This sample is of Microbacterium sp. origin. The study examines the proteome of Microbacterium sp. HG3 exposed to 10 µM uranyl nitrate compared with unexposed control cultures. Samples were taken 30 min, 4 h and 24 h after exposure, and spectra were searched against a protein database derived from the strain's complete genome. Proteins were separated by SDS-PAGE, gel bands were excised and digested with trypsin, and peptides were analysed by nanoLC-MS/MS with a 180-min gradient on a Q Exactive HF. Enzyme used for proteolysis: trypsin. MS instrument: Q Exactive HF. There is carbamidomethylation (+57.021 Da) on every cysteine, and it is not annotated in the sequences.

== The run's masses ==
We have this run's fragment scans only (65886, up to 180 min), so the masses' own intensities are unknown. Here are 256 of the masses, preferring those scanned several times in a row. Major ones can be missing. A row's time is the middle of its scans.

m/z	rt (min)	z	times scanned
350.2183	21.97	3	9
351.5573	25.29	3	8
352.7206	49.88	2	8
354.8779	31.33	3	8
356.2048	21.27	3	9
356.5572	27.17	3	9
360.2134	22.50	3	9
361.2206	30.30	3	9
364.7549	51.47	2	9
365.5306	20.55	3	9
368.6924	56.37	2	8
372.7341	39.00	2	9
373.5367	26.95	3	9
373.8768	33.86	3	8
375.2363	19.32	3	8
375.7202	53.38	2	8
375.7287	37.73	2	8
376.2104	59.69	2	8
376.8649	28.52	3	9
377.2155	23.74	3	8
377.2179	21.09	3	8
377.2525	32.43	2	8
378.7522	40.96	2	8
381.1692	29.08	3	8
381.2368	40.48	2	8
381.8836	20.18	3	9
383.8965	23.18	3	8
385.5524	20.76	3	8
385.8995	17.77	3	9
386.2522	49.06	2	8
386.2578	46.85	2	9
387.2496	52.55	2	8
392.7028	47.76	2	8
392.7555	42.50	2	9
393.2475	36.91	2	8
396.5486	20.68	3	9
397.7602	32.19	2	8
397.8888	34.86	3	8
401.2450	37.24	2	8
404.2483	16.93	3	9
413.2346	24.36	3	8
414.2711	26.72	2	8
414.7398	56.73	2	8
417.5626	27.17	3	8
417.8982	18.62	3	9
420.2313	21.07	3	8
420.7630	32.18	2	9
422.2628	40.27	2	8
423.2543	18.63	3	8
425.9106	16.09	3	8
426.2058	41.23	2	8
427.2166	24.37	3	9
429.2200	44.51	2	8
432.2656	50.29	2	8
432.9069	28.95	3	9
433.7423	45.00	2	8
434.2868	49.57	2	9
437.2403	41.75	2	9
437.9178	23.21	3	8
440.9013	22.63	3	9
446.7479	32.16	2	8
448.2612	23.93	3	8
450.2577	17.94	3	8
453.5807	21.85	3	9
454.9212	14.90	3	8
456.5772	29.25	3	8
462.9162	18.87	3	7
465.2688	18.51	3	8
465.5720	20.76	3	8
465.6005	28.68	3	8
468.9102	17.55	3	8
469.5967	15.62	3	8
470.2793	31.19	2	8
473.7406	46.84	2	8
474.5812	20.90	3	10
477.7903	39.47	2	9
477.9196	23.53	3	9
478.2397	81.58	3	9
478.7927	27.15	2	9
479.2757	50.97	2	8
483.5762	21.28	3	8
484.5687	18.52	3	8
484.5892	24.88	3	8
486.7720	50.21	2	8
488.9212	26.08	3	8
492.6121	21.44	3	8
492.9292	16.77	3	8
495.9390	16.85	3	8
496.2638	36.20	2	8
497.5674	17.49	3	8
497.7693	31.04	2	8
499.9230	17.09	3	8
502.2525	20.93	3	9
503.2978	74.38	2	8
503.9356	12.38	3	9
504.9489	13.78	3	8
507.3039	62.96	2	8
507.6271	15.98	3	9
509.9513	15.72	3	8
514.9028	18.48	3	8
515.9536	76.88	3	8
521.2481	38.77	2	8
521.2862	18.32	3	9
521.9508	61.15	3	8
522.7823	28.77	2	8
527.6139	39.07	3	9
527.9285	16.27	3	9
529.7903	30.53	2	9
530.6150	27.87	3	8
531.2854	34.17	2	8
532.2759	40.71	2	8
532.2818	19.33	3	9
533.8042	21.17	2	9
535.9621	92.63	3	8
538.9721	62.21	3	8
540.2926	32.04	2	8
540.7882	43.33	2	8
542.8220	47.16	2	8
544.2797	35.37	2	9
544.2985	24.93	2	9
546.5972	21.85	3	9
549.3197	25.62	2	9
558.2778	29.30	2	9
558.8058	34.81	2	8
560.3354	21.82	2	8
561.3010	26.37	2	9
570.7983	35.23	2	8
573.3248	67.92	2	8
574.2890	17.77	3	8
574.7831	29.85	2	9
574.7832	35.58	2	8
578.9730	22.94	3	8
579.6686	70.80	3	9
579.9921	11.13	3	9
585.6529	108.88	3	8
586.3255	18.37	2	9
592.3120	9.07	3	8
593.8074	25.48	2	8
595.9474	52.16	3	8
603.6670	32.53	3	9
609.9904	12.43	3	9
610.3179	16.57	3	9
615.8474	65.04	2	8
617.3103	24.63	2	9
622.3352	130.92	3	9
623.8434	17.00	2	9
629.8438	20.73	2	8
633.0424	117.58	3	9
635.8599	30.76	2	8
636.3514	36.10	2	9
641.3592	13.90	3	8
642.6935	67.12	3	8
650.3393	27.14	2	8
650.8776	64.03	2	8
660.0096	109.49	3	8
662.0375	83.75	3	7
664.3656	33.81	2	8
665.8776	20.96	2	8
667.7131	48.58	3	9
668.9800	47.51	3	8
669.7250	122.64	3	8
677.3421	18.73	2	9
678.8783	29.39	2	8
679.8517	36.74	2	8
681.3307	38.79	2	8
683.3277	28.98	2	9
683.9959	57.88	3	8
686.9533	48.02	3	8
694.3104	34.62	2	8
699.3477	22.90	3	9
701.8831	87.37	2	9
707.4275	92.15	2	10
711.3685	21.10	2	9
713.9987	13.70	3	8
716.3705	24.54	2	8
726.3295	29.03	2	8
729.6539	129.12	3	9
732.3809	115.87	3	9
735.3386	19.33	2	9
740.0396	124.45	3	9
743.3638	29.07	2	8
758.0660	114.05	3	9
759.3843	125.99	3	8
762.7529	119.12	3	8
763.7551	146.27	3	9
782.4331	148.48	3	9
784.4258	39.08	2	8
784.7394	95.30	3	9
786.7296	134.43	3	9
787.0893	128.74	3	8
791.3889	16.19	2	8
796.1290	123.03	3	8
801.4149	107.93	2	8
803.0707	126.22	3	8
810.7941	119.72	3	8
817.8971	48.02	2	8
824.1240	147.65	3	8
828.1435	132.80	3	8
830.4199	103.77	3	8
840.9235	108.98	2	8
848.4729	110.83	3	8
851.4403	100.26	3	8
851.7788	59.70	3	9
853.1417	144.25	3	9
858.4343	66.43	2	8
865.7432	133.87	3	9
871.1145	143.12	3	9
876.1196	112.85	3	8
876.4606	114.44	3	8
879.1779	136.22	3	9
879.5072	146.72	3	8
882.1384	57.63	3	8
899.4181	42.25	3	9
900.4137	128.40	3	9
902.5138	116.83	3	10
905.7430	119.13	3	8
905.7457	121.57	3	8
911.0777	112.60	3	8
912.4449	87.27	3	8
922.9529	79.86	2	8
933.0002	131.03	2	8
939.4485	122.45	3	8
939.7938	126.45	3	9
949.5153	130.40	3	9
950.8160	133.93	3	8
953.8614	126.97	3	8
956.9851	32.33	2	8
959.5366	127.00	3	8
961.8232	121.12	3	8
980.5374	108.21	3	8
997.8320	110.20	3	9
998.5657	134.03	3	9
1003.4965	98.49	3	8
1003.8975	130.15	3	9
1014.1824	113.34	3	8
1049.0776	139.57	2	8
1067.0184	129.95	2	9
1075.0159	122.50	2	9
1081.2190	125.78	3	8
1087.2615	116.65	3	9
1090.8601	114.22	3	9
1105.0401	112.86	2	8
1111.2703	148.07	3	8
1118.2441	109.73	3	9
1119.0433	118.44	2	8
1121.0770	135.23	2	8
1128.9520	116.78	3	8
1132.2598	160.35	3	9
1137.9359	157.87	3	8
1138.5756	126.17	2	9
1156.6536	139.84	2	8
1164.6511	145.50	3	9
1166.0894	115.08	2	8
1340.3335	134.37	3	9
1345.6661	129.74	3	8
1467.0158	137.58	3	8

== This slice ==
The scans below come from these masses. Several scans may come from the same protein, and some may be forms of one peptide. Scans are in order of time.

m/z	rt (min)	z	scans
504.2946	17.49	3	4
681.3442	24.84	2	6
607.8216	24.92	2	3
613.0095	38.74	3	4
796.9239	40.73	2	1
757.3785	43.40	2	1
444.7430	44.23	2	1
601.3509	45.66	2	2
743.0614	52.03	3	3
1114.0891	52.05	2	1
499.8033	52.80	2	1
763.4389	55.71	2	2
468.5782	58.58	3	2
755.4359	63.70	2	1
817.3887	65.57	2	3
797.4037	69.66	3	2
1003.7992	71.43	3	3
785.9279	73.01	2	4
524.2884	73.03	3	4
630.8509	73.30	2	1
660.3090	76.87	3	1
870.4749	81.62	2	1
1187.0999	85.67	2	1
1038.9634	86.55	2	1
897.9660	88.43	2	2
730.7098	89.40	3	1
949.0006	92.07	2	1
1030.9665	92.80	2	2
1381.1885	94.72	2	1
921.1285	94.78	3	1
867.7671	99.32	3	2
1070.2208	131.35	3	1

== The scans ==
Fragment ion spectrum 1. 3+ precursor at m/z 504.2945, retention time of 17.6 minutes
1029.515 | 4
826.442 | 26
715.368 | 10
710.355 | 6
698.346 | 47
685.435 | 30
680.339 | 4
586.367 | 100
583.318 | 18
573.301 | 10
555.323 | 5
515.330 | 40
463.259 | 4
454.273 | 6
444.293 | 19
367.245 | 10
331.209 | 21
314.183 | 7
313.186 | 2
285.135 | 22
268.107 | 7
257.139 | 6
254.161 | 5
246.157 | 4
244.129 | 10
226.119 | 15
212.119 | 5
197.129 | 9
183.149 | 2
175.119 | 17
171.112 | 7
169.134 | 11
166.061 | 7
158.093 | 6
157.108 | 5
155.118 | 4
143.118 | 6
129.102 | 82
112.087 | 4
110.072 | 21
Peak labels: 175.12 is y1 +R; 331.21 is y3 +GV; 444.29 is y4 +I; 515.33 is y5 +A; 586.37 is y6 +A; 685.44 is y7 +V; 254.16 is b2 +RP; 367.25 is b3 +L; 454.27 is b4 +S; 583.32 is b5 +E; 698.35 is b6 +D; 826.44 is b7 +K; 463.26 is b8++ +V; 157.11 is y1-H2O; 158.09 is y1-NH3; 314.18 is y3-NH3; 680.34 is b6-H2O; 555.32 is a5; 143.12 is int. VA-CO; 171.11 is int. VA; 244.13 is int. DK; 313.19 is int. AAIG; 112.09 is imm R-NH3
Sequence: RPLSEDKVAAIGVR
Posterior probability: 99%
Source protein: Octanoyltransferase (lipB, A0AAJ5SGS6, Microbacterium maritypicum)

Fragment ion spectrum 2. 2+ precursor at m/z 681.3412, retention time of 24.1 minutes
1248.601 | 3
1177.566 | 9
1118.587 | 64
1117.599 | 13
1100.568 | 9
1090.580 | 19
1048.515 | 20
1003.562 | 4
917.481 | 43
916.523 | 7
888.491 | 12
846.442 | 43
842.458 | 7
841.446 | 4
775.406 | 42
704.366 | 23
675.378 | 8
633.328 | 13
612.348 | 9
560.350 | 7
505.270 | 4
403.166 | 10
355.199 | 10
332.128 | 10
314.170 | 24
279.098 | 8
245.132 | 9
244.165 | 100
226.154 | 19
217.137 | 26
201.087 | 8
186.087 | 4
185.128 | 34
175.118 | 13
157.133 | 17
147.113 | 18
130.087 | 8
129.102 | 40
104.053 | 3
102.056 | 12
Peak labels: 175.12 is y1 +R; 505.27 is y5; 633.33 is y6 +Q; 704.37 is y7 +A; 775.41 is y8 +A; 846.44 is y9 +A; 917.48 is y10 +A; 1048.52 is y11 +M; 1177.57 is y12 +E; 1248.60 is y13 +A; 185.13 is b2 +IA; 314.17 is b3 +E; 157.13 is a2; 332.13 is int. AEM; 403.17 is int. AEMA; 102.06 is imm E; 104.05 is imm M
Sequence: IAEMAAAAQTAGTR
Posterior probability: 90%

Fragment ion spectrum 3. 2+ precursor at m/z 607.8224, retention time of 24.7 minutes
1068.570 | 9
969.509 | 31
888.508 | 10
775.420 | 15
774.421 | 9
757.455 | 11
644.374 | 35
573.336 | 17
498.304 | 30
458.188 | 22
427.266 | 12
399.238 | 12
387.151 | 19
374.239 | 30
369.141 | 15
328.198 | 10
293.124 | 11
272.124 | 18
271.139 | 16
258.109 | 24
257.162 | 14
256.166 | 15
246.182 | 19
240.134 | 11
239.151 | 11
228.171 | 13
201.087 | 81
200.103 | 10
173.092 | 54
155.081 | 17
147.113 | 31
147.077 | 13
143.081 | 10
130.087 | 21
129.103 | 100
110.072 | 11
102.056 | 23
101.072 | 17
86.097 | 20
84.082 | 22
Peak labels: 147.08 is y2 +GA; 374.24 is y4 +KV; 573.34 is y6 +AQ; 644.37 is y7 +A; 757.46 is y8 +I; 201.09 is b2 +AE; 272.12 is b3 +A; 387.15 is b4 +D; 458.19 is b5 +A; 969.51 is b10; 1068.57 is b11 +V; 369.14 is b4-H2O; 173.09 is a2; 143.08 is int. AA; 200.10 is int. AQ; 228.17 is int. KV; 256.17 is int. AIA; 257.16 is int. QK; 258.11 is int. ADA; 271.14 is int. AAQ; 328.20 is int. AQK; 399.24 is int. AAQK; 427.27 is int. AQKV; 84.08 is imm K-NH3; 86.10 is imm L/I; 101.07 is imm Q; 102.06 is imm E
Sequence: AEADAIAAQKVGA
Posterior probability: 99%

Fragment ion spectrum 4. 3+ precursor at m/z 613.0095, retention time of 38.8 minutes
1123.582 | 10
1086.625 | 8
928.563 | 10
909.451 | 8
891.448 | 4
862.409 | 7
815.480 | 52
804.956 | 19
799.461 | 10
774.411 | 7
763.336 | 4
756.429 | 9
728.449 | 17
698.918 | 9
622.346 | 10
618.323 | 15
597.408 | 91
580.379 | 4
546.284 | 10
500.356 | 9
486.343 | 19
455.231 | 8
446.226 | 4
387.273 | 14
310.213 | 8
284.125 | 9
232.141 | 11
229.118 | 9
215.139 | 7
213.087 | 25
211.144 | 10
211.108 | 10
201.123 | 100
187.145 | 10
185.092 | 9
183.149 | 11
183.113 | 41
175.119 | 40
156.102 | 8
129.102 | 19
Peak labels: 175.12 is y1 +R; 387.27 is y3 +VI; 500.36 is y4 +I; 597.41 is y5 +P; 728.45 is y6 +M; 815.48 is y7 +S; 928.56 is y8 +I; 1086.63 is y10 +GT; 215.14 is b2 +LT; 622.35 is b5 +NRH; 909.45 is b8 +EGT; 455.23 is b8++; 580.38 is y5-NH3; 891.45 is b8-H2O; 446.23 is b8-H2O++; 546.28 is b10-H2O++; 187.15 is a2; 183.11 is int. IS-H2O; 183.15 is int. PI-CO; 201.12 is int. IS; 211.14 is int. PI; 310.21 is int. PIV
Sequence: LTNRHEGTISMPIVIR
Posterior probability: 99%

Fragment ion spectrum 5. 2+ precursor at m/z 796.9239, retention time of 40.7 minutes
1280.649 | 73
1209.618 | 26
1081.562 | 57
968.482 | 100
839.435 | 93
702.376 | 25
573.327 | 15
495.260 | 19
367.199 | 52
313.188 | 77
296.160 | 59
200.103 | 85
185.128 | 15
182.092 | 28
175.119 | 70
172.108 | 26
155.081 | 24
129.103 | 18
Peak labels: 175.12 is y1 +R; 573.33 is y5; 702.38 is y6 +E; 839.44 is y7 +H; 968.48 is y8 +E; 1081.56 is y9 +L; 1209.62 is y10 +Q; 1280.65 is y11 +A; 200.10 is b2 +QA; 313.19 is b3 +L; 182.09 is b2-H2O; 296.16 is b3-NH3; 367.20 is b4-NH3; 495.26 is b5-NH3; 172.11 is a2; 185.13 is int. AL
Sequence: QALAQLEHEGLVER
Posterior probability: 99%
Source protein: GntR family transcriptional regulator (NMQ05_16110, A0ACD4B4S7, Microbacterium maritypicum)

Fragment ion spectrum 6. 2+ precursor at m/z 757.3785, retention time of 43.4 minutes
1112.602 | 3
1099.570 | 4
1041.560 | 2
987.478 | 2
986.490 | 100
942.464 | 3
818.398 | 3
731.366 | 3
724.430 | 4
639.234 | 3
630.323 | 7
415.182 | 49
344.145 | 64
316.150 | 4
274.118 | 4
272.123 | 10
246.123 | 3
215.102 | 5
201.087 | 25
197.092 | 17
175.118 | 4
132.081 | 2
Peak labels: 175.12 is y1 +R; 630.32 is y5; 731.37 is y6 +T; 818.40 is y7 +S; 986.49 is y9 +PA; 1099.57 is y10 +L; 215.10 is b2 +[+42.0106]-TA; 344.15 is b3 +E; 415.18 is b4 +A; 197.09 is b2-H2O; 316.15 is a3; 201.09 is int. AE; 272.12 is int. AEA
Sequence: [+42.0106]-TAEALPASTPQTER
Posterior probability: 99%

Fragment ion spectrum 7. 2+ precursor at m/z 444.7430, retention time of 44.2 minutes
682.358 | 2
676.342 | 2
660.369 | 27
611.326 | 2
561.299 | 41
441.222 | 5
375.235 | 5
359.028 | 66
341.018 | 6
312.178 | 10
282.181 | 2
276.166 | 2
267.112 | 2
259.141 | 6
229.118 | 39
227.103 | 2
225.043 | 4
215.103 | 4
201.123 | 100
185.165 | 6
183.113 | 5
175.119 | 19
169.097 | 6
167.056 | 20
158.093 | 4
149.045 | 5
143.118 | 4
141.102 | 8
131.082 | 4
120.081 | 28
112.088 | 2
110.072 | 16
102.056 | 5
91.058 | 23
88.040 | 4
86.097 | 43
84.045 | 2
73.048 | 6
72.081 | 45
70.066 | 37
Peak labels: 175.12 is y1 +R; 276.17 is y2 +T; 375.24 is y3 +V; 561.30 is y5 +DA; 660.37 is y6 +V; 229.12 is b2 +DL; 158.09 is y1-NH3; 259.14 is y2-NH3; 88.04 is a1; 201.12 is a2; 215.10 is int. VD; 72.08 is imm V; 86.10 is imm L/I; 112.09 is imm R-NH3
Sequence: DLVDAVTR
Posterior probability: 99%
Source protein: Octanoyltransferase (lipB, A0AAJ5SGS6, Microbacterium maritypicum)

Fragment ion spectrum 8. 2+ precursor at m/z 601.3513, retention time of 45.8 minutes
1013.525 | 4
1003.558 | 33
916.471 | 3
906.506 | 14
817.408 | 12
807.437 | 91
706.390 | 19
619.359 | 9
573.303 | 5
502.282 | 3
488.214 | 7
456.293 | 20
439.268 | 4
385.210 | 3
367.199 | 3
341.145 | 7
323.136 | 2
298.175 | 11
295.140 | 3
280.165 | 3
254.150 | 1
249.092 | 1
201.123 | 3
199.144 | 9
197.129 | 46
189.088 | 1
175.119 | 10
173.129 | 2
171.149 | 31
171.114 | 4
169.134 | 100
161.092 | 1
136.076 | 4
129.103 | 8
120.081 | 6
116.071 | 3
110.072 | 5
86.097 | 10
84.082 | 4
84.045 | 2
Peak labels: 175.12 is y1 +R; 456.29 is y4 +PLA; 619.36 is y5 +Y; 706.39 is y6 +S; 807.44 is y7 +T; 906.51 is y8 +V; 1003.56 is y9 +P; 502.28 is y9++; 199.14 is b2 +VV; 439.27 is y4-NH3; 171.15 is a2; 161.09 is int. TS-CO; 169.13 is int. VP-CO; 173.13 is int. VT-CO; 189.09 is int. TS; 197.13 is int. VP; 201.12 is int. VT; 280.17 is int. PVT-H2O; 298.18 is int. PVT; 385.21 is int. PVTS; 86.10 is imm L/I; 136.08 is imm Y
Sequence: VVPVTSYPLAR
Posterior probability: 99%

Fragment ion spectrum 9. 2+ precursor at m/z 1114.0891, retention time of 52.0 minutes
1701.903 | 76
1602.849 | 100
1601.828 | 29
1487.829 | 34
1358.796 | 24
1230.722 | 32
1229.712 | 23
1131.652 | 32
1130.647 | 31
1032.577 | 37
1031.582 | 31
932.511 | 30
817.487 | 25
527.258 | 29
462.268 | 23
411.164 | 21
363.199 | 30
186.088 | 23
Peak labels: 363.20 is y3 +TSR; 462.27 is y4 +V; 817.49 is y7 +KNL; 932.51 is y8 +D; 1031.58 is y9 +V; 1130.65 is y10 +V; 1229.71 is y11 +V; 1601.83 is y14 +DQE; 186.09 is b2 +NA; 527.26 is b6; 411.16 is b5-NH3; 1032.58 is y9 M+1; 1131.65 is y10 M+1; 1230.72 is y11 M+1
Sequence: NAGANVVDQEVVVDKNLVTSR
Posterior probability: 99%

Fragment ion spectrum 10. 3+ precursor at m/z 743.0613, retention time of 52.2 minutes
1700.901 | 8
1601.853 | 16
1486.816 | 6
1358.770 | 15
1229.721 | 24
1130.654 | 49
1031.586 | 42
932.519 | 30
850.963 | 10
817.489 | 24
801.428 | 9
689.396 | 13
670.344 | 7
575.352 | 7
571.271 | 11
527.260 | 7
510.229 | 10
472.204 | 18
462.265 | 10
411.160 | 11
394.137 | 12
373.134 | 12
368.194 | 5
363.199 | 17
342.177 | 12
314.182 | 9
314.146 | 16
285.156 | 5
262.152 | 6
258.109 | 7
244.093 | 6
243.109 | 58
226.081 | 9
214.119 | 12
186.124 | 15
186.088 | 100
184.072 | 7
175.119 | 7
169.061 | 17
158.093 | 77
Same neutral mass as scan 9, in a different charge state and at about the same time. The peaks in common include that scan's y3, y4, y7, y8, y9, y10, y11 and y14.
Peak labels: 175.12 is y1 +R; 262.15 is y2 +S; 363.20 is y3 +T; 462.27 is y4 +V; 575.35 is y5 +L; 689.40 is y6 +N; 817.49 is y7 +K; 932.52 is y8 +D; 1031.59 is y9 +V; 1130.65 is y10 +V; 1229.72 is y11 +V; 1358.77 is y12 +E; 1486.82 is y13 +Q; 1601.85 is y14 +D; 801.43 is y14++; 850.96 is y15++ +V; 186.09 is b2 +NA; 243.11 is b3 +G; 314.15 is b4 +A; 527.26 is b6 +NV; 169.06 is b2-NH3; 226.08 is b3-NH3; 411.16 is b5-NH3; 510.23 is b6-NH3; 158.09 is a2; 186.12 is int. NV-CO; 214.12 is int. NV; 244.09 is int. DQ; 258.11 is int. QE; 285.16 is int. ANV; 342.18 is int. GANV; 373.13 is int. DQE; 472.20 is int. VDQE
Sequence: NAGANVVDQEVVVDKNLVTSR
Posterior probability: 99%

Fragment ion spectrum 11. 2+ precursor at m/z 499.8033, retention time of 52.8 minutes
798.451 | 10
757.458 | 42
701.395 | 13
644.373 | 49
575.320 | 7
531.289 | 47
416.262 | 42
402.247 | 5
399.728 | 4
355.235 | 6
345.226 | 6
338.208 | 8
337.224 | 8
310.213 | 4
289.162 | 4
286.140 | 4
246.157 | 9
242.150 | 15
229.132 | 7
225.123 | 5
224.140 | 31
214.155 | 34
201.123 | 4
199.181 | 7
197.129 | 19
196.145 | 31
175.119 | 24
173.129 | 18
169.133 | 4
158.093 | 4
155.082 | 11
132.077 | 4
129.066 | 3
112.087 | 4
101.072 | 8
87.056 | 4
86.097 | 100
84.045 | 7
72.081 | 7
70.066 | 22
Peak labels: 175.12 is y1 +R; 246.16 is y2 +A; 416.26 is y4 +GI; 531.29 is y5 +D; 644.37 is y6 +I; 757.46 is y7 +I; 242.15 is b2 +QL; 355.24 is b3 +I; 158.09 is y1-NH3; 229.13 is y2-NH3; 224.14 is b2-H2O; 225.12 is b2-NH3; 337.22 is b3-H2O; 338.21 is b3-NH3; 101.07 is a1; 214.16 is a2; 286.14 is int. IDG; 84.05 is imm Q-NH3; 86.10 is imm L/I; 112.09 is imm R-NH3
Sequence: QLIIDGIAR
Posterior probability: 99%
Source protein: GntR family transcriptional regulator (NMQ05_16110, A0ACD4B4S7, Microbacterium maritypicum)
Probably co-isolated: SLPGLEIGGR/2 at m/z 499.79, with 201.12 is b2; 289.16 is y3; 402.25 is y4; 701.40 is y7; 798.45 is y8

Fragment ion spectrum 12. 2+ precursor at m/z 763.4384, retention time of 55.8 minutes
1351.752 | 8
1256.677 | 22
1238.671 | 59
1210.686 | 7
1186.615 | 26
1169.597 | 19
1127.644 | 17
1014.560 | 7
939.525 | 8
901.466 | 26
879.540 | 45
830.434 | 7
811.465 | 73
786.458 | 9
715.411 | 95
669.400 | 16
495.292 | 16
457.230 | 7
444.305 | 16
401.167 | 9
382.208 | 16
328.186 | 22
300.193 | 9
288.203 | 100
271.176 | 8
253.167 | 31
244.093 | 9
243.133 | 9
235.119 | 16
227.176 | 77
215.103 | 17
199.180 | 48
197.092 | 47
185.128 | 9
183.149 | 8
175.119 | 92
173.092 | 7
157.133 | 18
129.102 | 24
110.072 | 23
Peak labels: 175.12 is y1 +R; 288.20 is y2 +I; 715.41 is y7; 830.43 is y8 +D; 901.47 is y9 +A; 1014.56 is y10 +I; 1127.64 is y11 +L; 1256.68 is y12 +E; 811.47 is b7; 939.53 is b9 +GA; 1238.67 is b12 +LGE; 1351.75 is b13 +I; 271.18 is y2-NH3; 253.17 is b2-NH3; 382.21 is b3-NH3; 495.29 is b4-NH3; 157.13 is int. IA-CO; 185.13 is int. IA; 199.18 is int. LI-CO; 227.18 is int. LI; 243.13 is int. EL; 244.09 is int. ADG
Sequence: IRELIADGALGEIR
Posterior probability: 99%
Source protein: Gfo/Idh/MocA family oxidoreductase (NMQ05_12830, A0ACD4B366, Microbacterium maritypicum)

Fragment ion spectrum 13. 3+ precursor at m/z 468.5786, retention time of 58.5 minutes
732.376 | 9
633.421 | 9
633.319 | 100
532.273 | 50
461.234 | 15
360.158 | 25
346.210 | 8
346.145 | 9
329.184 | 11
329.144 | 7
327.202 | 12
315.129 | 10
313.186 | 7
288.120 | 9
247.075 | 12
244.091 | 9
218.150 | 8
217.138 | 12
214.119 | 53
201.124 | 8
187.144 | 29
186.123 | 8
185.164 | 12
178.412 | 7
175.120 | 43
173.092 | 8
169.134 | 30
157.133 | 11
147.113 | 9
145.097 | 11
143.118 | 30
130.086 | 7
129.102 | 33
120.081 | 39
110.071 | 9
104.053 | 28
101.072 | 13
Peak labels: 147.11 is y1 +K; 218.15 is y2 +A; 346.21 is y3 +Q; 461.23 is y4 +D; 532.27 is y5 +A; 633.32 is y6 +T; 214.12 is b3 +GGV; 327.20 is b4 +I; 129.10 is y1-H2O; 130.09 is y1-NH3; 201.12 is y2-NH3; 329.18 is y3-NH3; 186.12 is a3; 145.10 is int. TA-CO; 173.09 is int. TA; 244.09 is int. DQ; 247.08 is int. MD; 288.12 is int. TAD; 315.13 is int. ADQ; 346.15 is int. MDV; 360.16 is int. IMD; 101.07 is imm Q; 104.05 is imm M
Sequence: GGVIMDVVTADQAK
Posterior probability: 99%

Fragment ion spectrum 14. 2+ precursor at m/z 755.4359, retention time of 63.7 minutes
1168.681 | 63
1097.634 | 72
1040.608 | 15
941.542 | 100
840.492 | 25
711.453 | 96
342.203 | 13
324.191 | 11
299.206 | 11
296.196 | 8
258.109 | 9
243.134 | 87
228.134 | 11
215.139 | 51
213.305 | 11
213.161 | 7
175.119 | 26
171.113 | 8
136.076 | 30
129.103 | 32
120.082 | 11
Peak labels: 175.12 is y1 +R; 711.45 is y7; 840.49 is y8 +E; 941.54 is y9 +T; 1040.61 is y10 +V; 1097.63 is y11 +G; 1168.68 is y12 +A; 243.13 is b2 +EL; 342.20 is b3 +V; 324.19 is b3-H2O; 215.14 is a2; 171.11 is int. VA; 213.16 is int. LV; 228.13 is int. VAG
Sequence: ELVAGVTEPGIVVAR
Posterior probability: 99%
Source protein: Segregation and condensation protein A (PWF71_06100, A0AAJ5VDE3, Microbacterium maritypicum)

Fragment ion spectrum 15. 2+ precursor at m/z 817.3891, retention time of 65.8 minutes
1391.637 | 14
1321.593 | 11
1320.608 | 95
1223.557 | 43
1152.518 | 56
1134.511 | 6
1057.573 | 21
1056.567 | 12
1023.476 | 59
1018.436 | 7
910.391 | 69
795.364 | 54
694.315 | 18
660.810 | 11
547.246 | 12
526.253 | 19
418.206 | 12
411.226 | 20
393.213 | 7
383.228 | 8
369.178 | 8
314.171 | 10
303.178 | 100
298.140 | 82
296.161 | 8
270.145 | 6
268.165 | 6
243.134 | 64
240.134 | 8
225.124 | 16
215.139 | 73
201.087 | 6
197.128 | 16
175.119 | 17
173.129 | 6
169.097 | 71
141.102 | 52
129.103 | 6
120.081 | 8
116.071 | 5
Peak labels: 175.12 is y1 +R; 303.18 is y2 +Q; 418.21 is y3 +D; 547.25 is y4 +E; 694.32 is y5 +F; 795.36 is y6 +T; 910.39 is y7 +D; 1023.48 is y8 +L; 1152.52 is y9 +E; 1223.56 is y10 +A; 1320.61 is y11 +P; 660.81 is y11++; 1391.64 is y12 +A; 243.13 is b2 +EL; 314.17 is b3 +A; 411.23 is b4 +P; 1134.51 is y9-H2O; 225.12 is b2-H2O; 296.16 is b3-H2O; 393.21 is b4-H2O; 215.14 is a2; 383.23 is a4; 141.10 is int. AP-CO; 169.10 is int. AP; 201.09 is int. AE; 240.13 is int. APA; 298.14 is int. PAE; 369.18 is int. APAE; 526.25 is int. PAELD; 120.08 is imm F
Sequence: ELAPAELDTFEDQR
Posterior probability: 99%
Source protein: Large ribosomal subunit protein uL29 (rpmC, A0A4Y4B184, Microbacterium maritypicum)

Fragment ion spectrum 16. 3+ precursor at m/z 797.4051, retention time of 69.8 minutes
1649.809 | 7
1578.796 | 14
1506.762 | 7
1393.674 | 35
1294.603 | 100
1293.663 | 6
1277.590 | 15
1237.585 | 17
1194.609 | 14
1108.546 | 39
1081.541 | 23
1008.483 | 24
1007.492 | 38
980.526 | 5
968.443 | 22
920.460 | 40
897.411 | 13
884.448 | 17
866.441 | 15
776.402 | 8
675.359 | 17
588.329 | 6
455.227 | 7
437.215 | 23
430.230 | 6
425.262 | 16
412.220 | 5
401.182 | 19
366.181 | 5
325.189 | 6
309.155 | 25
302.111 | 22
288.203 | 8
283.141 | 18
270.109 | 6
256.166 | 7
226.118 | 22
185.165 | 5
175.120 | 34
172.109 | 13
Peak labels: 175.12 is y1 +R; 288.20 is y2 +L; 425.26 is y3 +H; 588.33 is y4 +Y; 675.36 is y5 +S; 776.40 is y6 +T; 920.46 is y8 +GS; 1007.49 is y9 +S; 1108.55 is y10 +T; 1237.59 is y11 +E; 1294.60 is y12 +G; 1393.67 is y13 +V; 1506.76 is y14 +L; 283.14 is b3 +GPQ; 455.23 is b5 +TA; 884.45 is b10; 1277.59 is y12-NH3; 366.18 is b4-H2O; 437.22 is b5-H2O; 866.44 is b10-H2O; 226.12 is int. PQ; 256.17 is int. LAA
Sequence: GPQTASSLAALVGETSGSTSYHLR
Posterior probability: 99%
Source protein: Helix-turn-helix domain-containing protein (NMQ05_07590, A0ACD4B9Y9, Microbacterium maritypicum)

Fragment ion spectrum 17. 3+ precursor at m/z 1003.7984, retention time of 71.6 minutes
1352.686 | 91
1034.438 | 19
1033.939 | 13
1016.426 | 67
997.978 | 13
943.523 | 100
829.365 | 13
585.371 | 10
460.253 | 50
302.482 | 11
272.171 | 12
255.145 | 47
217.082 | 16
Peak labels: 272.17 is y2 +PR; 460.25 is y4 +TS; 943.52 is y8; 1352.69 is y11 +FFD; 217.08 is b2 +SE; 1016.43 is b10; 829.37 is b16++; 1033.94 is b19++ +FFD; 255.15 is y2-NH3; 1034.44 is b19++ M+1
Sequence: SESPGTADRDGERSPDFFDQLIETSPR
Posterior probability: 60%

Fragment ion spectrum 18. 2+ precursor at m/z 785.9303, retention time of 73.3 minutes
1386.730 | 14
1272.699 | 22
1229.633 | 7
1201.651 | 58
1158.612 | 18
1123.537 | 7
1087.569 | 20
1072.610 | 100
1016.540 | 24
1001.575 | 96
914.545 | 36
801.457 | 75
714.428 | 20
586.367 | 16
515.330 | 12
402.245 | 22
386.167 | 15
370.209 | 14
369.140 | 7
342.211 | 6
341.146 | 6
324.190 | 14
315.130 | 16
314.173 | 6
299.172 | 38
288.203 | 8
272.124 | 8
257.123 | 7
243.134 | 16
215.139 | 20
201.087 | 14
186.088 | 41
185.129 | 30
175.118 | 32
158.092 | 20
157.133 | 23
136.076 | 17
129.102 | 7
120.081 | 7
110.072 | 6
Peak labels: 175.12 is y1 +R; 288.20 is y2 +L; 402.25 is y3 +N; 515.33 is y4 +L; 586.37 is y5 +A; 714.43 is y6 +Q; 801.46 is y7 +S; 914.55 is y8 +L; 1001.58 is y9 +S; 1072.61 is y10 +A; 1201.65 is y11 +E; 1272.70 is y12 +A; 1386.73 is y13 +N; 185.13 is b2 +LA; 299.17 is b3 +N; 370.21 is b4 +A; 158.09 is y1-NH3; 157.13 is a2; 342.21 is a4; 186.09 is int. AN; 201.09 is int. AE; 257.12 is int. ANA; 272.12 is int. AEA; 315.13 is int. NAE; 386.17 is int. ANAE
Sequence: LANAEASLSQALNLR
Posterior probability: 99%
Source protein: TPM domain-containing protein (PWF71_10320, A0AAJ5V928, Microbacterium maritypicum)

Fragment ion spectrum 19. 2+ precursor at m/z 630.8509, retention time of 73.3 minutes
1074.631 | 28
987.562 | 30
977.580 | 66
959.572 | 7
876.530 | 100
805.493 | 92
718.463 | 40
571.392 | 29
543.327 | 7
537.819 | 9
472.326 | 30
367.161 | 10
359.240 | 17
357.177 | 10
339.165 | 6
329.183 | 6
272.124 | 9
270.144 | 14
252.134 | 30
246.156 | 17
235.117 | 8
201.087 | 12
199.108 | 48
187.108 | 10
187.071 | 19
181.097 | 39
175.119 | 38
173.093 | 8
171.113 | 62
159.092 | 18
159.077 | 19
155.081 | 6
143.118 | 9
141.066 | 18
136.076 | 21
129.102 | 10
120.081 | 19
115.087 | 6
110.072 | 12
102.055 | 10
Peak labels: 175.12 is y1 +R; 246.16 is y2 +A; 359.24 is y3 +I; 472.33 is y4 +L; 571.39 is y5 +V; 718.46 is y6 +F; 805.49 is y7 +S; 876.53 is y8 +A; 977.58 is y9 +T; 1074.63 is y10 +P; 537.82 is y10++; 187.07 is b2 +AD; 959.57 is y9-H2O; 367.16 is b4-H2O; 159.08 is a2; 155.08 is int. TA-H2O; 171.11 is int. PT-CO; 173.09 is int. TA; 181.10 is int. PT-H2O; 199.11 is int. PT; 252.13 is int. PTA-H2O; 270.14 is int. PTA; 357.18 is int. PTAS; 120.08 is imm F
Sequence: ADPTASFVLIAR
Posterior probability: 99%
Source protein: anthranilate synthase (phzE1, A0A4Y4B3Y4, Microbacterium maritypicum)

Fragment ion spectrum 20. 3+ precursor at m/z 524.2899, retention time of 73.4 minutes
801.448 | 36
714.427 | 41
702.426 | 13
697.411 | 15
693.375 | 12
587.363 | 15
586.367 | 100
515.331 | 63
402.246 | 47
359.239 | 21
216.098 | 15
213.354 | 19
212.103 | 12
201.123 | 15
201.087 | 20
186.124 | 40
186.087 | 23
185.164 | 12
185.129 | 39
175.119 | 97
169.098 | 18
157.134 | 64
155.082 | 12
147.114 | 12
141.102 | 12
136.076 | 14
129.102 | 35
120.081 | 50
Same neutral mass as scan 18, in a different charge state and at about the same time. Shared peaks include that scan's b2, y1, y3, y4, y5 and y6.
Peak labels: 175.12 is y1 +R; 402.25 is y3 +NL; 515.33 is y4 +L; 586.37 is y5 +A; 714.43 is y6 +Q; 185.13 is b2 +LA; 157.13 is a2; 186.09 is int. AN; 201.09 is int. AE; 201.12 is int. SL; 216.10 is int. SQ
Sequence: LANAEASLSQALNLR
Posterior probability: 99%
Source protein: TPM domain-containing protein (PWF71_10320, A0AAJ5V928, Microbacterium maritypicum)

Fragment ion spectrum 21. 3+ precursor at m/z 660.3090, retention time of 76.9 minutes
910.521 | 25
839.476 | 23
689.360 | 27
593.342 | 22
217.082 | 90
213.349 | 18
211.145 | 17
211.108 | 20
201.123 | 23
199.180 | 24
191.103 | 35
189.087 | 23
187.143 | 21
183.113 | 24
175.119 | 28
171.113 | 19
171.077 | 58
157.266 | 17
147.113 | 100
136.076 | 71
Peak labels: 175.12 is y1 +R; 593.34 is y5; 839.48 is y7 +FV; 910.52 is y8 +A; 217.08 is b2 +TD; 189.09 is a2
Sequence: TDADDDIEGHAFVFTIGR
Posterior probability: 90%
Source protein: L-fuconate dehydratase (NMQ05_16070, A0ACD4B4P4, Microbacterium maritypicum)

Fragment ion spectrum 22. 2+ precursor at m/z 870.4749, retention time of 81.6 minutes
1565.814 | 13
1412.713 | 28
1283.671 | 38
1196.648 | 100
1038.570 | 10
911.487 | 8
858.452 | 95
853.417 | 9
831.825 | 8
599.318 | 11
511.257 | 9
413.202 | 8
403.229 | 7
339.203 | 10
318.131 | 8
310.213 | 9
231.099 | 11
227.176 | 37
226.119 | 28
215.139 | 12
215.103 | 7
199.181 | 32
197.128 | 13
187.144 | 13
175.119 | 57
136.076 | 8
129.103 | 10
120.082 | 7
Peak labels: 175.12 is y1 +R; 858.45 is y7; 1196.65 is y10 +PQL; 1283.67 is y11 +S; 1412.71 is y12 +E; 227.18 is b2 +LL; 1565.81 is b14; 310.21 is b3-H2O; 199.18 is a2; 187.14 is int. LT-CO; 197.13 is int. LT-H2O; 215.14 is int. LT; 226.12 is int. PQ; 231.10 is int. TE; 318.13 is int. TES; 339.20 is int. PQL
Sequence: LLTESPQLPILECAR
Posterior probability: 90%
Source protein: Lrp/AsnC family transcriptional regulator (NMQ05_12720, A0ACD4B3A3, Microbacterium maritypicum)

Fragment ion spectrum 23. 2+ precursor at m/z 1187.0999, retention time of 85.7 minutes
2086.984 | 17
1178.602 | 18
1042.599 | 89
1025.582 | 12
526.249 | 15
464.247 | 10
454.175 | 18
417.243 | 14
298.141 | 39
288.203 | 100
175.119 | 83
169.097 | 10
Peak labels: 175.12 is y1 +R; 288.20 is y2 +L; 417.24 is y3 +E; 1042.60 is y8; 1025.58 is y8-NH3; 464.25 is b5-H2O; 1178.60 is precursor-NH3++; 169.10 is int. AP; 298.14 is int. PAE; 526.25 is int. PAELD
Sequence: ELAPAELDTFEDQRLVEELR
Posterior probability: 60%
Source protein: Large ribosomal subunit protein uL29 (rpmC, A0A4Y4B184, Microbacterium maritypicum), if the peptide is right

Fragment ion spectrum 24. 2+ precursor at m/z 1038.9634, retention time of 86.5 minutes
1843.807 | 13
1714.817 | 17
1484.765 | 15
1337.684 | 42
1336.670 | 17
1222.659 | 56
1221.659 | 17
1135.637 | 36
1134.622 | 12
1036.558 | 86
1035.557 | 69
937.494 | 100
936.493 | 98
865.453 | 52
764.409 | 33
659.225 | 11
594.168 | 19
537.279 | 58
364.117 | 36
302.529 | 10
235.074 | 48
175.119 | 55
Peak labels: 175.12 is y1 +R; 537.28 is y5; 764.41 is y7 +NL; 865.45 is y8 +T; 936.49 is y9 +A; 1035.56 is y10 +V; 1134.62 is y11 +V; 1221.66 is y12 +S; 235.07 is b2 +M[+15.9949]S; 364.12 is b3 +E; 594.17 is b5 +DD; 937.49 is y9 M+1; 1036.56 is y10 M+1
Sequence: M[+15.9949]SEDDFDSVVATNLGGTFR
Posterior probability: 99%
Source protein: Beta-ketoacyl-ACP reductase (NMQ05_08155, A0ACD4BAD6, Microbacterium maritypicum)

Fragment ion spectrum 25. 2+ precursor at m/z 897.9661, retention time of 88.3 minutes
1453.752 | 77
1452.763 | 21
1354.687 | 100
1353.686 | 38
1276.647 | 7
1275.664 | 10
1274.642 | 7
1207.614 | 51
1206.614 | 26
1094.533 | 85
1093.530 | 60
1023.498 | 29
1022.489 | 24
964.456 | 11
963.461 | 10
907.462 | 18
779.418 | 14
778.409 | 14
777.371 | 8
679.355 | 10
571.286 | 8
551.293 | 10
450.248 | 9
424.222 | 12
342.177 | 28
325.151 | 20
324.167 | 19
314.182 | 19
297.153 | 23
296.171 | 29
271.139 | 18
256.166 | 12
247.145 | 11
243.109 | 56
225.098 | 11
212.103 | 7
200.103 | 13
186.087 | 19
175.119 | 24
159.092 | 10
Peak labels: none
Sequence: unidentified
A peptide near this m/z would explain some peaks: ANGVVFIADEVQTGFAR/2 at m/z 897.46, with 175.12 is y1; 186.09 is b2; 243.11 is b3; 342.18 is b4; 450.25 is y4; 551.29 is y5; 679.36 is y6; 907.46 is y8; 1022.49 is y9; 1093.53 is y10; 1206.61 is y11; 1353.69 is y12

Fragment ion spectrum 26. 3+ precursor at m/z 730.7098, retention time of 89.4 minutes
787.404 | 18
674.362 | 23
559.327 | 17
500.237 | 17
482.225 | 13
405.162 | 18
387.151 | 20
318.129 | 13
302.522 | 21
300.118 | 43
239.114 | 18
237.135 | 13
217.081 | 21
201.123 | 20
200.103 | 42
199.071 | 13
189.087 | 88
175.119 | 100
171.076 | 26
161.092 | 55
Peak labels: 175.12 is y1 +R; 559.33 is y4 +VER; 674.36 is y5 +D; 189.09 is b2 +TS; 318.13 is b3 +E; 405.16 is b4 +S; 171.08 is b2-H2O; 300.12 is b3-H2O; 387.15 is b4-H2O; 500.24 is b5-H2O; 161.09 is a2; 199.07 is int. SE-H2O; 201.12 is int. SL; 217.08 is int. SE; 237.14 is int. VH; 239.11 is int. HT
Sequence: TSESLVHTLVGLYDDVERR via the M+1 peak
Posterior probability: 85%
Source protein: GntR family transcriptional regulator (NMQ05_16110, A0ACD4B4S7, Microbacterium maritypicum)

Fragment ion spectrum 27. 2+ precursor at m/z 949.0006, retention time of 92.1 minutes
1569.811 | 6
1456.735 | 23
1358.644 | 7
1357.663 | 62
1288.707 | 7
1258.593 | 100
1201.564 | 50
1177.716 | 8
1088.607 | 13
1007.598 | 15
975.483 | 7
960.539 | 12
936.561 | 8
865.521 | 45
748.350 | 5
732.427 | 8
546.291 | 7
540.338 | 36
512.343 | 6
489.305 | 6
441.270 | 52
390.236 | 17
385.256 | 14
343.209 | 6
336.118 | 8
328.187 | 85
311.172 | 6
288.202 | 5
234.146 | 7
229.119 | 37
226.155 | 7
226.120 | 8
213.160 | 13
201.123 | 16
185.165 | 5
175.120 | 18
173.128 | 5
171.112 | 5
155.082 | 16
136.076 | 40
Peak labels: 175.12 is y1 +R; 288.20 is y2 +L; 546.29 is y4 +EE; 748.35 is y6 +SD; 975.48 is y9 +GGI; 1201.56 is y11 +PE; 1258.59 is y12 +G; 1357.66 is y13 +V; 1456.74 is y14 +V; 1569.81 is y15 +L; 229.12 is b2 +DL; 328.19 is b3 +V; 441.27 is b4 +L; 540.34 is b5 +V; 201.12 is a2; 512.34 is a5; 155.08 is int. GP; 171.11 is int. GI; 185.17 is int. LV-CO; 213.16 is int. LV
Sequence: DLVLVVGPEGGISDEELR
Posterior probability: 99%

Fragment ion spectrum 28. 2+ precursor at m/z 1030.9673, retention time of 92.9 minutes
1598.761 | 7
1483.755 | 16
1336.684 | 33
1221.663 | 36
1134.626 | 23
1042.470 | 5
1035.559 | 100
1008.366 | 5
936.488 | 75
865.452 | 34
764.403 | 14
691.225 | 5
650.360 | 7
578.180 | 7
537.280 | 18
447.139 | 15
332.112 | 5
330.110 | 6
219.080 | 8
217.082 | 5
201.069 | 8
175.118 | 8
Against scan 24, this peptide measures about 15.99 Da lighter. Shared peaks include scan 24's y1, y5, y7, y8, y9, y10, y11 and y12. Moved by the same mass: scan 24's b2 to 219.08, b5 to 578.18.
Peak labels: 175.12 is y1 +R; 537.28 is y5; 650.36 is y6 +L; 764.40 is y7 +N; 865.45 is y8 +T; 936.49 is y9 +A; 1035.56 is y10 +V; 1134.63 is y11 +V; 1221.66 is y12 +S; 1336.68 is y13 +D; 1483.76 is y14 +F; 1598.76 is y15 +D; 219.08 is b2 +MS; 578.18 is b5 +EDD; 201.07 is b2-H2O; 330.11 is b3-H2O; 1008.37 is b9-H2O; 217.08 is int. SE; 447.14 is int. SEDD
Sequence: MSEDDFDSVVATNLGGTFR
Posterior probability: 99%
Source protein: Beta-ketoacyl-ACP reductase (NMQ05_08155, A0ACD4BAD6, Microbacterium maritypicum)

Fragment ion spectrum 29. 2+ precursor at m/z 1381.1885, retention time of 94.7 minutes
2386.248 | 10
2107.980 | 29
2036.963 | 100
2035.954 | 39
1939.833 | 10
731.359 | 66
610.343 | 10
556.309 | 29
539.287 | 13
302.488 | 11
Peak labels: 731.36 is y6; 2035.95 is y18; 556.31 is b6; 539.29 is b6-NH3
Sequence: GITANVVAPGFIETDMTAELPEETQK
Posterior probability: 60%
Source protein: Beta-ketoacyl-ACP reductase (NMQ05_08155, A0ACD4BAD6, Microbacterium maritypicum), if the peptide is right

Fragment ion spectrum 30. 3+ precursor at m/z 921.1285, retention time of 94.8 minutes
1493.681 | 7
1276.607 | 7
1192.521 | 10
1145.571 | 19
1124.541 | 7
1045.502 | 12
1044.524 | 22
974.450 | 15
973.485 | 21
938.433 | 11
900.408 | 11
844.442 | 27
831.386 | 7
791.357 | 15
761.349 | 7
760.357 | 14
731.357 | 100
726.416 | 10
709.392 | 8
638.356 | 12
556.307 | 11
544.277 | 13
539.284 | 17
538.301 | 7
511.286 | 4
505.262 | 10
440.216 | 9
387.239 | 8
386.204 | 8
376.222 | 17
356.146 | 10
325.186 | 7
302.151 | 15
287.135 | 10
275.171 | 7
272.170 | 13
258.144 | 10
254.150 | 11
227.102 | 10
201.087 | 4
Peak labels: 275.17 is y2 +QK; 376.22 is y3 +T; 505.26 is y4 +E; 731.36 is y6 +PE; 844.44 is y7 +L; 973.49 is y8 +E; 1044.52 is y9 +A; 1145.57 is y10 +T; 1276.61 is y11 +M; 556.31 is b6; 726.42 is b8 +VA; 258.14 is y2-NH3; 254.15 is b3-H2O; 325.19 is b4-H2O; 440.22 is b5-NH3; 538.30 is b6-H2O; 539.28 is b6-NH3; 638.36 is b7-NH3; 709.39 is b8-NH3; 201.09 is int. AE; 227.10 is int. PE; 287.14 is int. TAN; 302.15 is int. PGF; 356.15 is int. PEE; 386.20 is int. TANV; 544.28 is int. PGFIE
Sequence: GITANVVAPGFIETDMTAELPEETQK
Posterior probability: 90%
Source protein: Beta-ketoacyl-ACP reductase (NMQ05_08155, A0ACD4BAD6, Microbacterium maritypicum)

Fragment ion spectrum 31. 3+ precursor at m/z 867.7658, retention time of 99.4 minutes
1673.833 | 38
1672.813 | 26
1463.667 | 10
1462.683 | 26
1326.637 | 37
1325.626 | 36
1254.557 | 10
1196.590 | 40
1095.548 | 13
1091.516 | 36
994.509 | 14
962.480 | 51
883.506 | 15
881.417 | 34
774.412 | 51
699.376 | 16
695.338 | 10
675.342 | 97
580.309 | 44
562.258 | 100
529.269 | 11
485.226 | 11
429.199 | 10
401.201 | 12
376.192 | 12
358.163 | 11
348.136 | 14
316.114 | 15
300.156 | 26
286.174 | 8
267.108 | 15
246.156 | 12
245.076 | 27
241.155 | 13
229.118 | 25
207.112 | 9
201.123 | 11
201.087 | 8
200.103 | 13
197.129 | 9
Peak labels: 580.31 is y4; 695.34 is y5 +D; 881.42 is y6 +W; 994.51 is y7 +L; 1095.55 is y8 +T; 1196.59 is y9 +T; 1325.63 is y10 +E; 1462.68 is y11 +H; 1672.81 is y13 +PL; 286.17 is b3 +TAL; 401.20 is b4 +D; 300.16 is int. ALD; 316.11 is int. DEA; 429.20 is int. ALDE; 1326.64 is y10 M+1
Sequence: TALDEAQLSPLHETTLWDYLER
Posterior probability: 99%

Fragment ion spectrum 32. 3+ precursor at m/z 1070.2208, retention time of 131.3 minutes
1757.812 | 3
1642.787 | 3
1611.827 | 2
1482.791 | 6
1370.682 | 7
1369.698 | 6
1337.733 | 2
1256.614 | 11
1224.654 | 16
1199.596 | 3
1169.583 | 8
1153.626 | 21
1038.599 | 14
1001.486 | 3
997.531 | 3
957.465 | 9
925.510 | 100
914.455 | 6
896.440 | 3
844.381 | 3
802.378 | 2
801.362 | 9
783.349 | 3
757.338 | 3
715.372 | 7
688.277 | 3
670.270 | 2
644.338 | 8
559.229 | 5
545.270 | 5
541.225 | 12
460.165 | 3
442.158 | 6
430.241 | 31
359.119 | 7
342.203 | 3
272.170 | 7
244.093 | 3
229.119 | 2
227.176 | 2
Peak labels: 272.17 is y2 +PR; 430.24 is y4 +GT; 545.27 is y5 +D; 644.34 is y6 +V; 715.37 is y7 +A; 925.51 is y9 +PL; 1038.60 is y10 +I; 1153.63 is y11 +D; 1224.65 is y12 +A; 1337.73 is y13 +L; 1482.79 is y28++; 244.09 is b3 +DGA; 359.12 is b4 +D; 460.17 is b5 +T; 559.23 is b6 +V; 688.28 is b7 +E; 801.36 is b8 +L; 914.46 is b9 +L; 1001.49 is b10 +S; 1642.79 is b16; 1757.81 is b17 +D; 442.16 is b5-H2O; 541.23 is b6-H2O; 670.27 is b7-H2O; 783.35 is b8-H2O; 896.44 is b9-H2O; 227.18 is int. LL; 229.12 is int. VE; 342.20 is int. VEL
Sequence: DGADTVELLSGDVRDVDLLADIPLAVDGTPR via the M+1 peak
Posterior probability: 90%

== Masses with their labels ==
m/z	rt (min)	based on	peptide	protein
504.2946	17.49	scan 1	RPLSEDKVAAIGVR	lipB
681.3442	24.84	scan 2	IAEMAAAAQTAGTR	-
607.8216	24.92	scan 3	AEADAIAAQKVGA	-
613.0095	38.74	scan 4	LTNRHEGTISMPIVIR	-
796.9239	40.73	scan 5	QALAQLEHEGLVER	GntR family transcriptional regulator (A0ACD4B4S7)
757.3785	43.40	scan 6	[+42.0106]-TAEALPASTPQTER	-
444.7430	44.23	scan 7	DLVDAVTR	lipB
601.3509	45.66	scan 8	VVPVTSYPLAR	-
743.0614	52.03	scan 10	NAGANVVDQEVVVDKNLVTSR	-
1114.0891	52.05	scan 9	NAGANVVDQEVVVDKNLVTSR	-
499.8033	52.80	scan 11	QLIIDGIAR	GntR family transcriptional regulator (A0ACD4B4S7)
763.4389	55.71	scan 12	IRELIADGALGEIR	Gfo/Idh/MocA family oxidoreductase (A0ACD4B366)
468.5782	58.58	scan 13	GGVIMDVVTADQAK	-
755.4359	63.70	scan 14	ELVAGVTEPGIVVAR	Segregation and condensation protein A (A0AAJ5VDE3)
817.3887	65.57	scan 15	ELAPAELDTFEDQR	rpmC
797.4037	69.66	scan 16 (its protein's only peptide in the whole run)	GPQTASSLAALVGETSGSTSYHLR	Helix-turn-helix domain-containing protein (A0ACD4B9Y9) (rests on one peptide)
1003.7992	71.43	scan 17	SESPGTADRDGERSPDFFDQLIETSPR (uncertain)	-
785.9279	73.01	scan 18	LANAEASLSQALNLR	TPM domain-containing protein (A0AAJ5V928)
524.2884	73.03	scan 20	LANAEASLSQALNLR	TPM domain-containing protein (A0AAJ5V928)
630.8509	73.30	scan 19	ADPTASFVLIAR	phzE1
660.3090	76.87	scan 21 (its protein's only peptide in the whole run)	TDADDDIEGHAFVFTIGR	L-fuconate dehydratase (A0ACD4B4P4) (rests on one peptide)
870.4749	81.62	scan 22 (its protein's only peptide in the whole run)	LLTESPQLPILECAR	Lrp/AsnC family transcriptional regulator (A0ACD4B3A3) (rests on one peptide)
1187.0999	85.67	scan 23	ELAPAELDTFEDQRLVEELR (uncertain)	rpmC, if the peptide is right
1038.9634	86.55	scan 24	M[+15.9949]SEDDFDSVVATNLGGTFR	Beta-ketoacyl-ACP reductase (A0ACD4BAD6)
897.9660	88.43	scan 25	not assigned	-
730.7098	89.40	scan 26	TSESLVHTLVGLYDDVERR via the M+1 peak	GntR family transcriptional regulator (A0ACD4B4S7)
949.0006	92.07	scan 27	DLVLVVGPEGGISDEELR	-
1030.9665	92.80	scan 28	MSEDDFDSVVATNLGGTFR	Beta-ketoacyl-ACP reductase (A0ACD4BAD6)
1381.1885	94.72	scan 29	GITANVVAPGFIETDMTAELPEETQK (uncertain)	Beta-ketoacyl-ACP reductase (A0ACD4BAD6), if the peptide is right
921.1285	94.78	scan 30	GITANVVAPGFIETDMTAELPEETQK	Beta-ketoacyl-ACP reductase (A0ACD4BAD6)
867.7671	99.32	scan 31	TALDEAQLSPLHETTLWDYLER	-
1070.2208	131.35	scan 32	DGADTVELLSGDVRDVDLLADIPLAVDGTPR via the M+1 peak	-

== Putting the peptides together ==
- Scans 1 and 7: 2 peptides of Octanoyltransferase (lipB, A0AAJ5SGS6, Microbacterium maritypicum). These scans cover residues 132-145 and 194-201 of its 217 residues.
- Scans 5, 11 and 26: 3 peptides of GntR family transcriptional regulator (NMQ05_16110, A0ACD4B4S7, Microbacterium maritypicum). These scans cover residues 22-30, 58-71 and 84-102 of its 270 residues.
- Scans 24, 28 and 30: 2 peptides of Beta-ketoacyl-ACP reductase (NMQ05_08155, A0ACD4BAD6, Microbacterium maritypicum). These scans cover residues 89-107 and 164-189 of its 236 residues. Scan 29 may belong here too.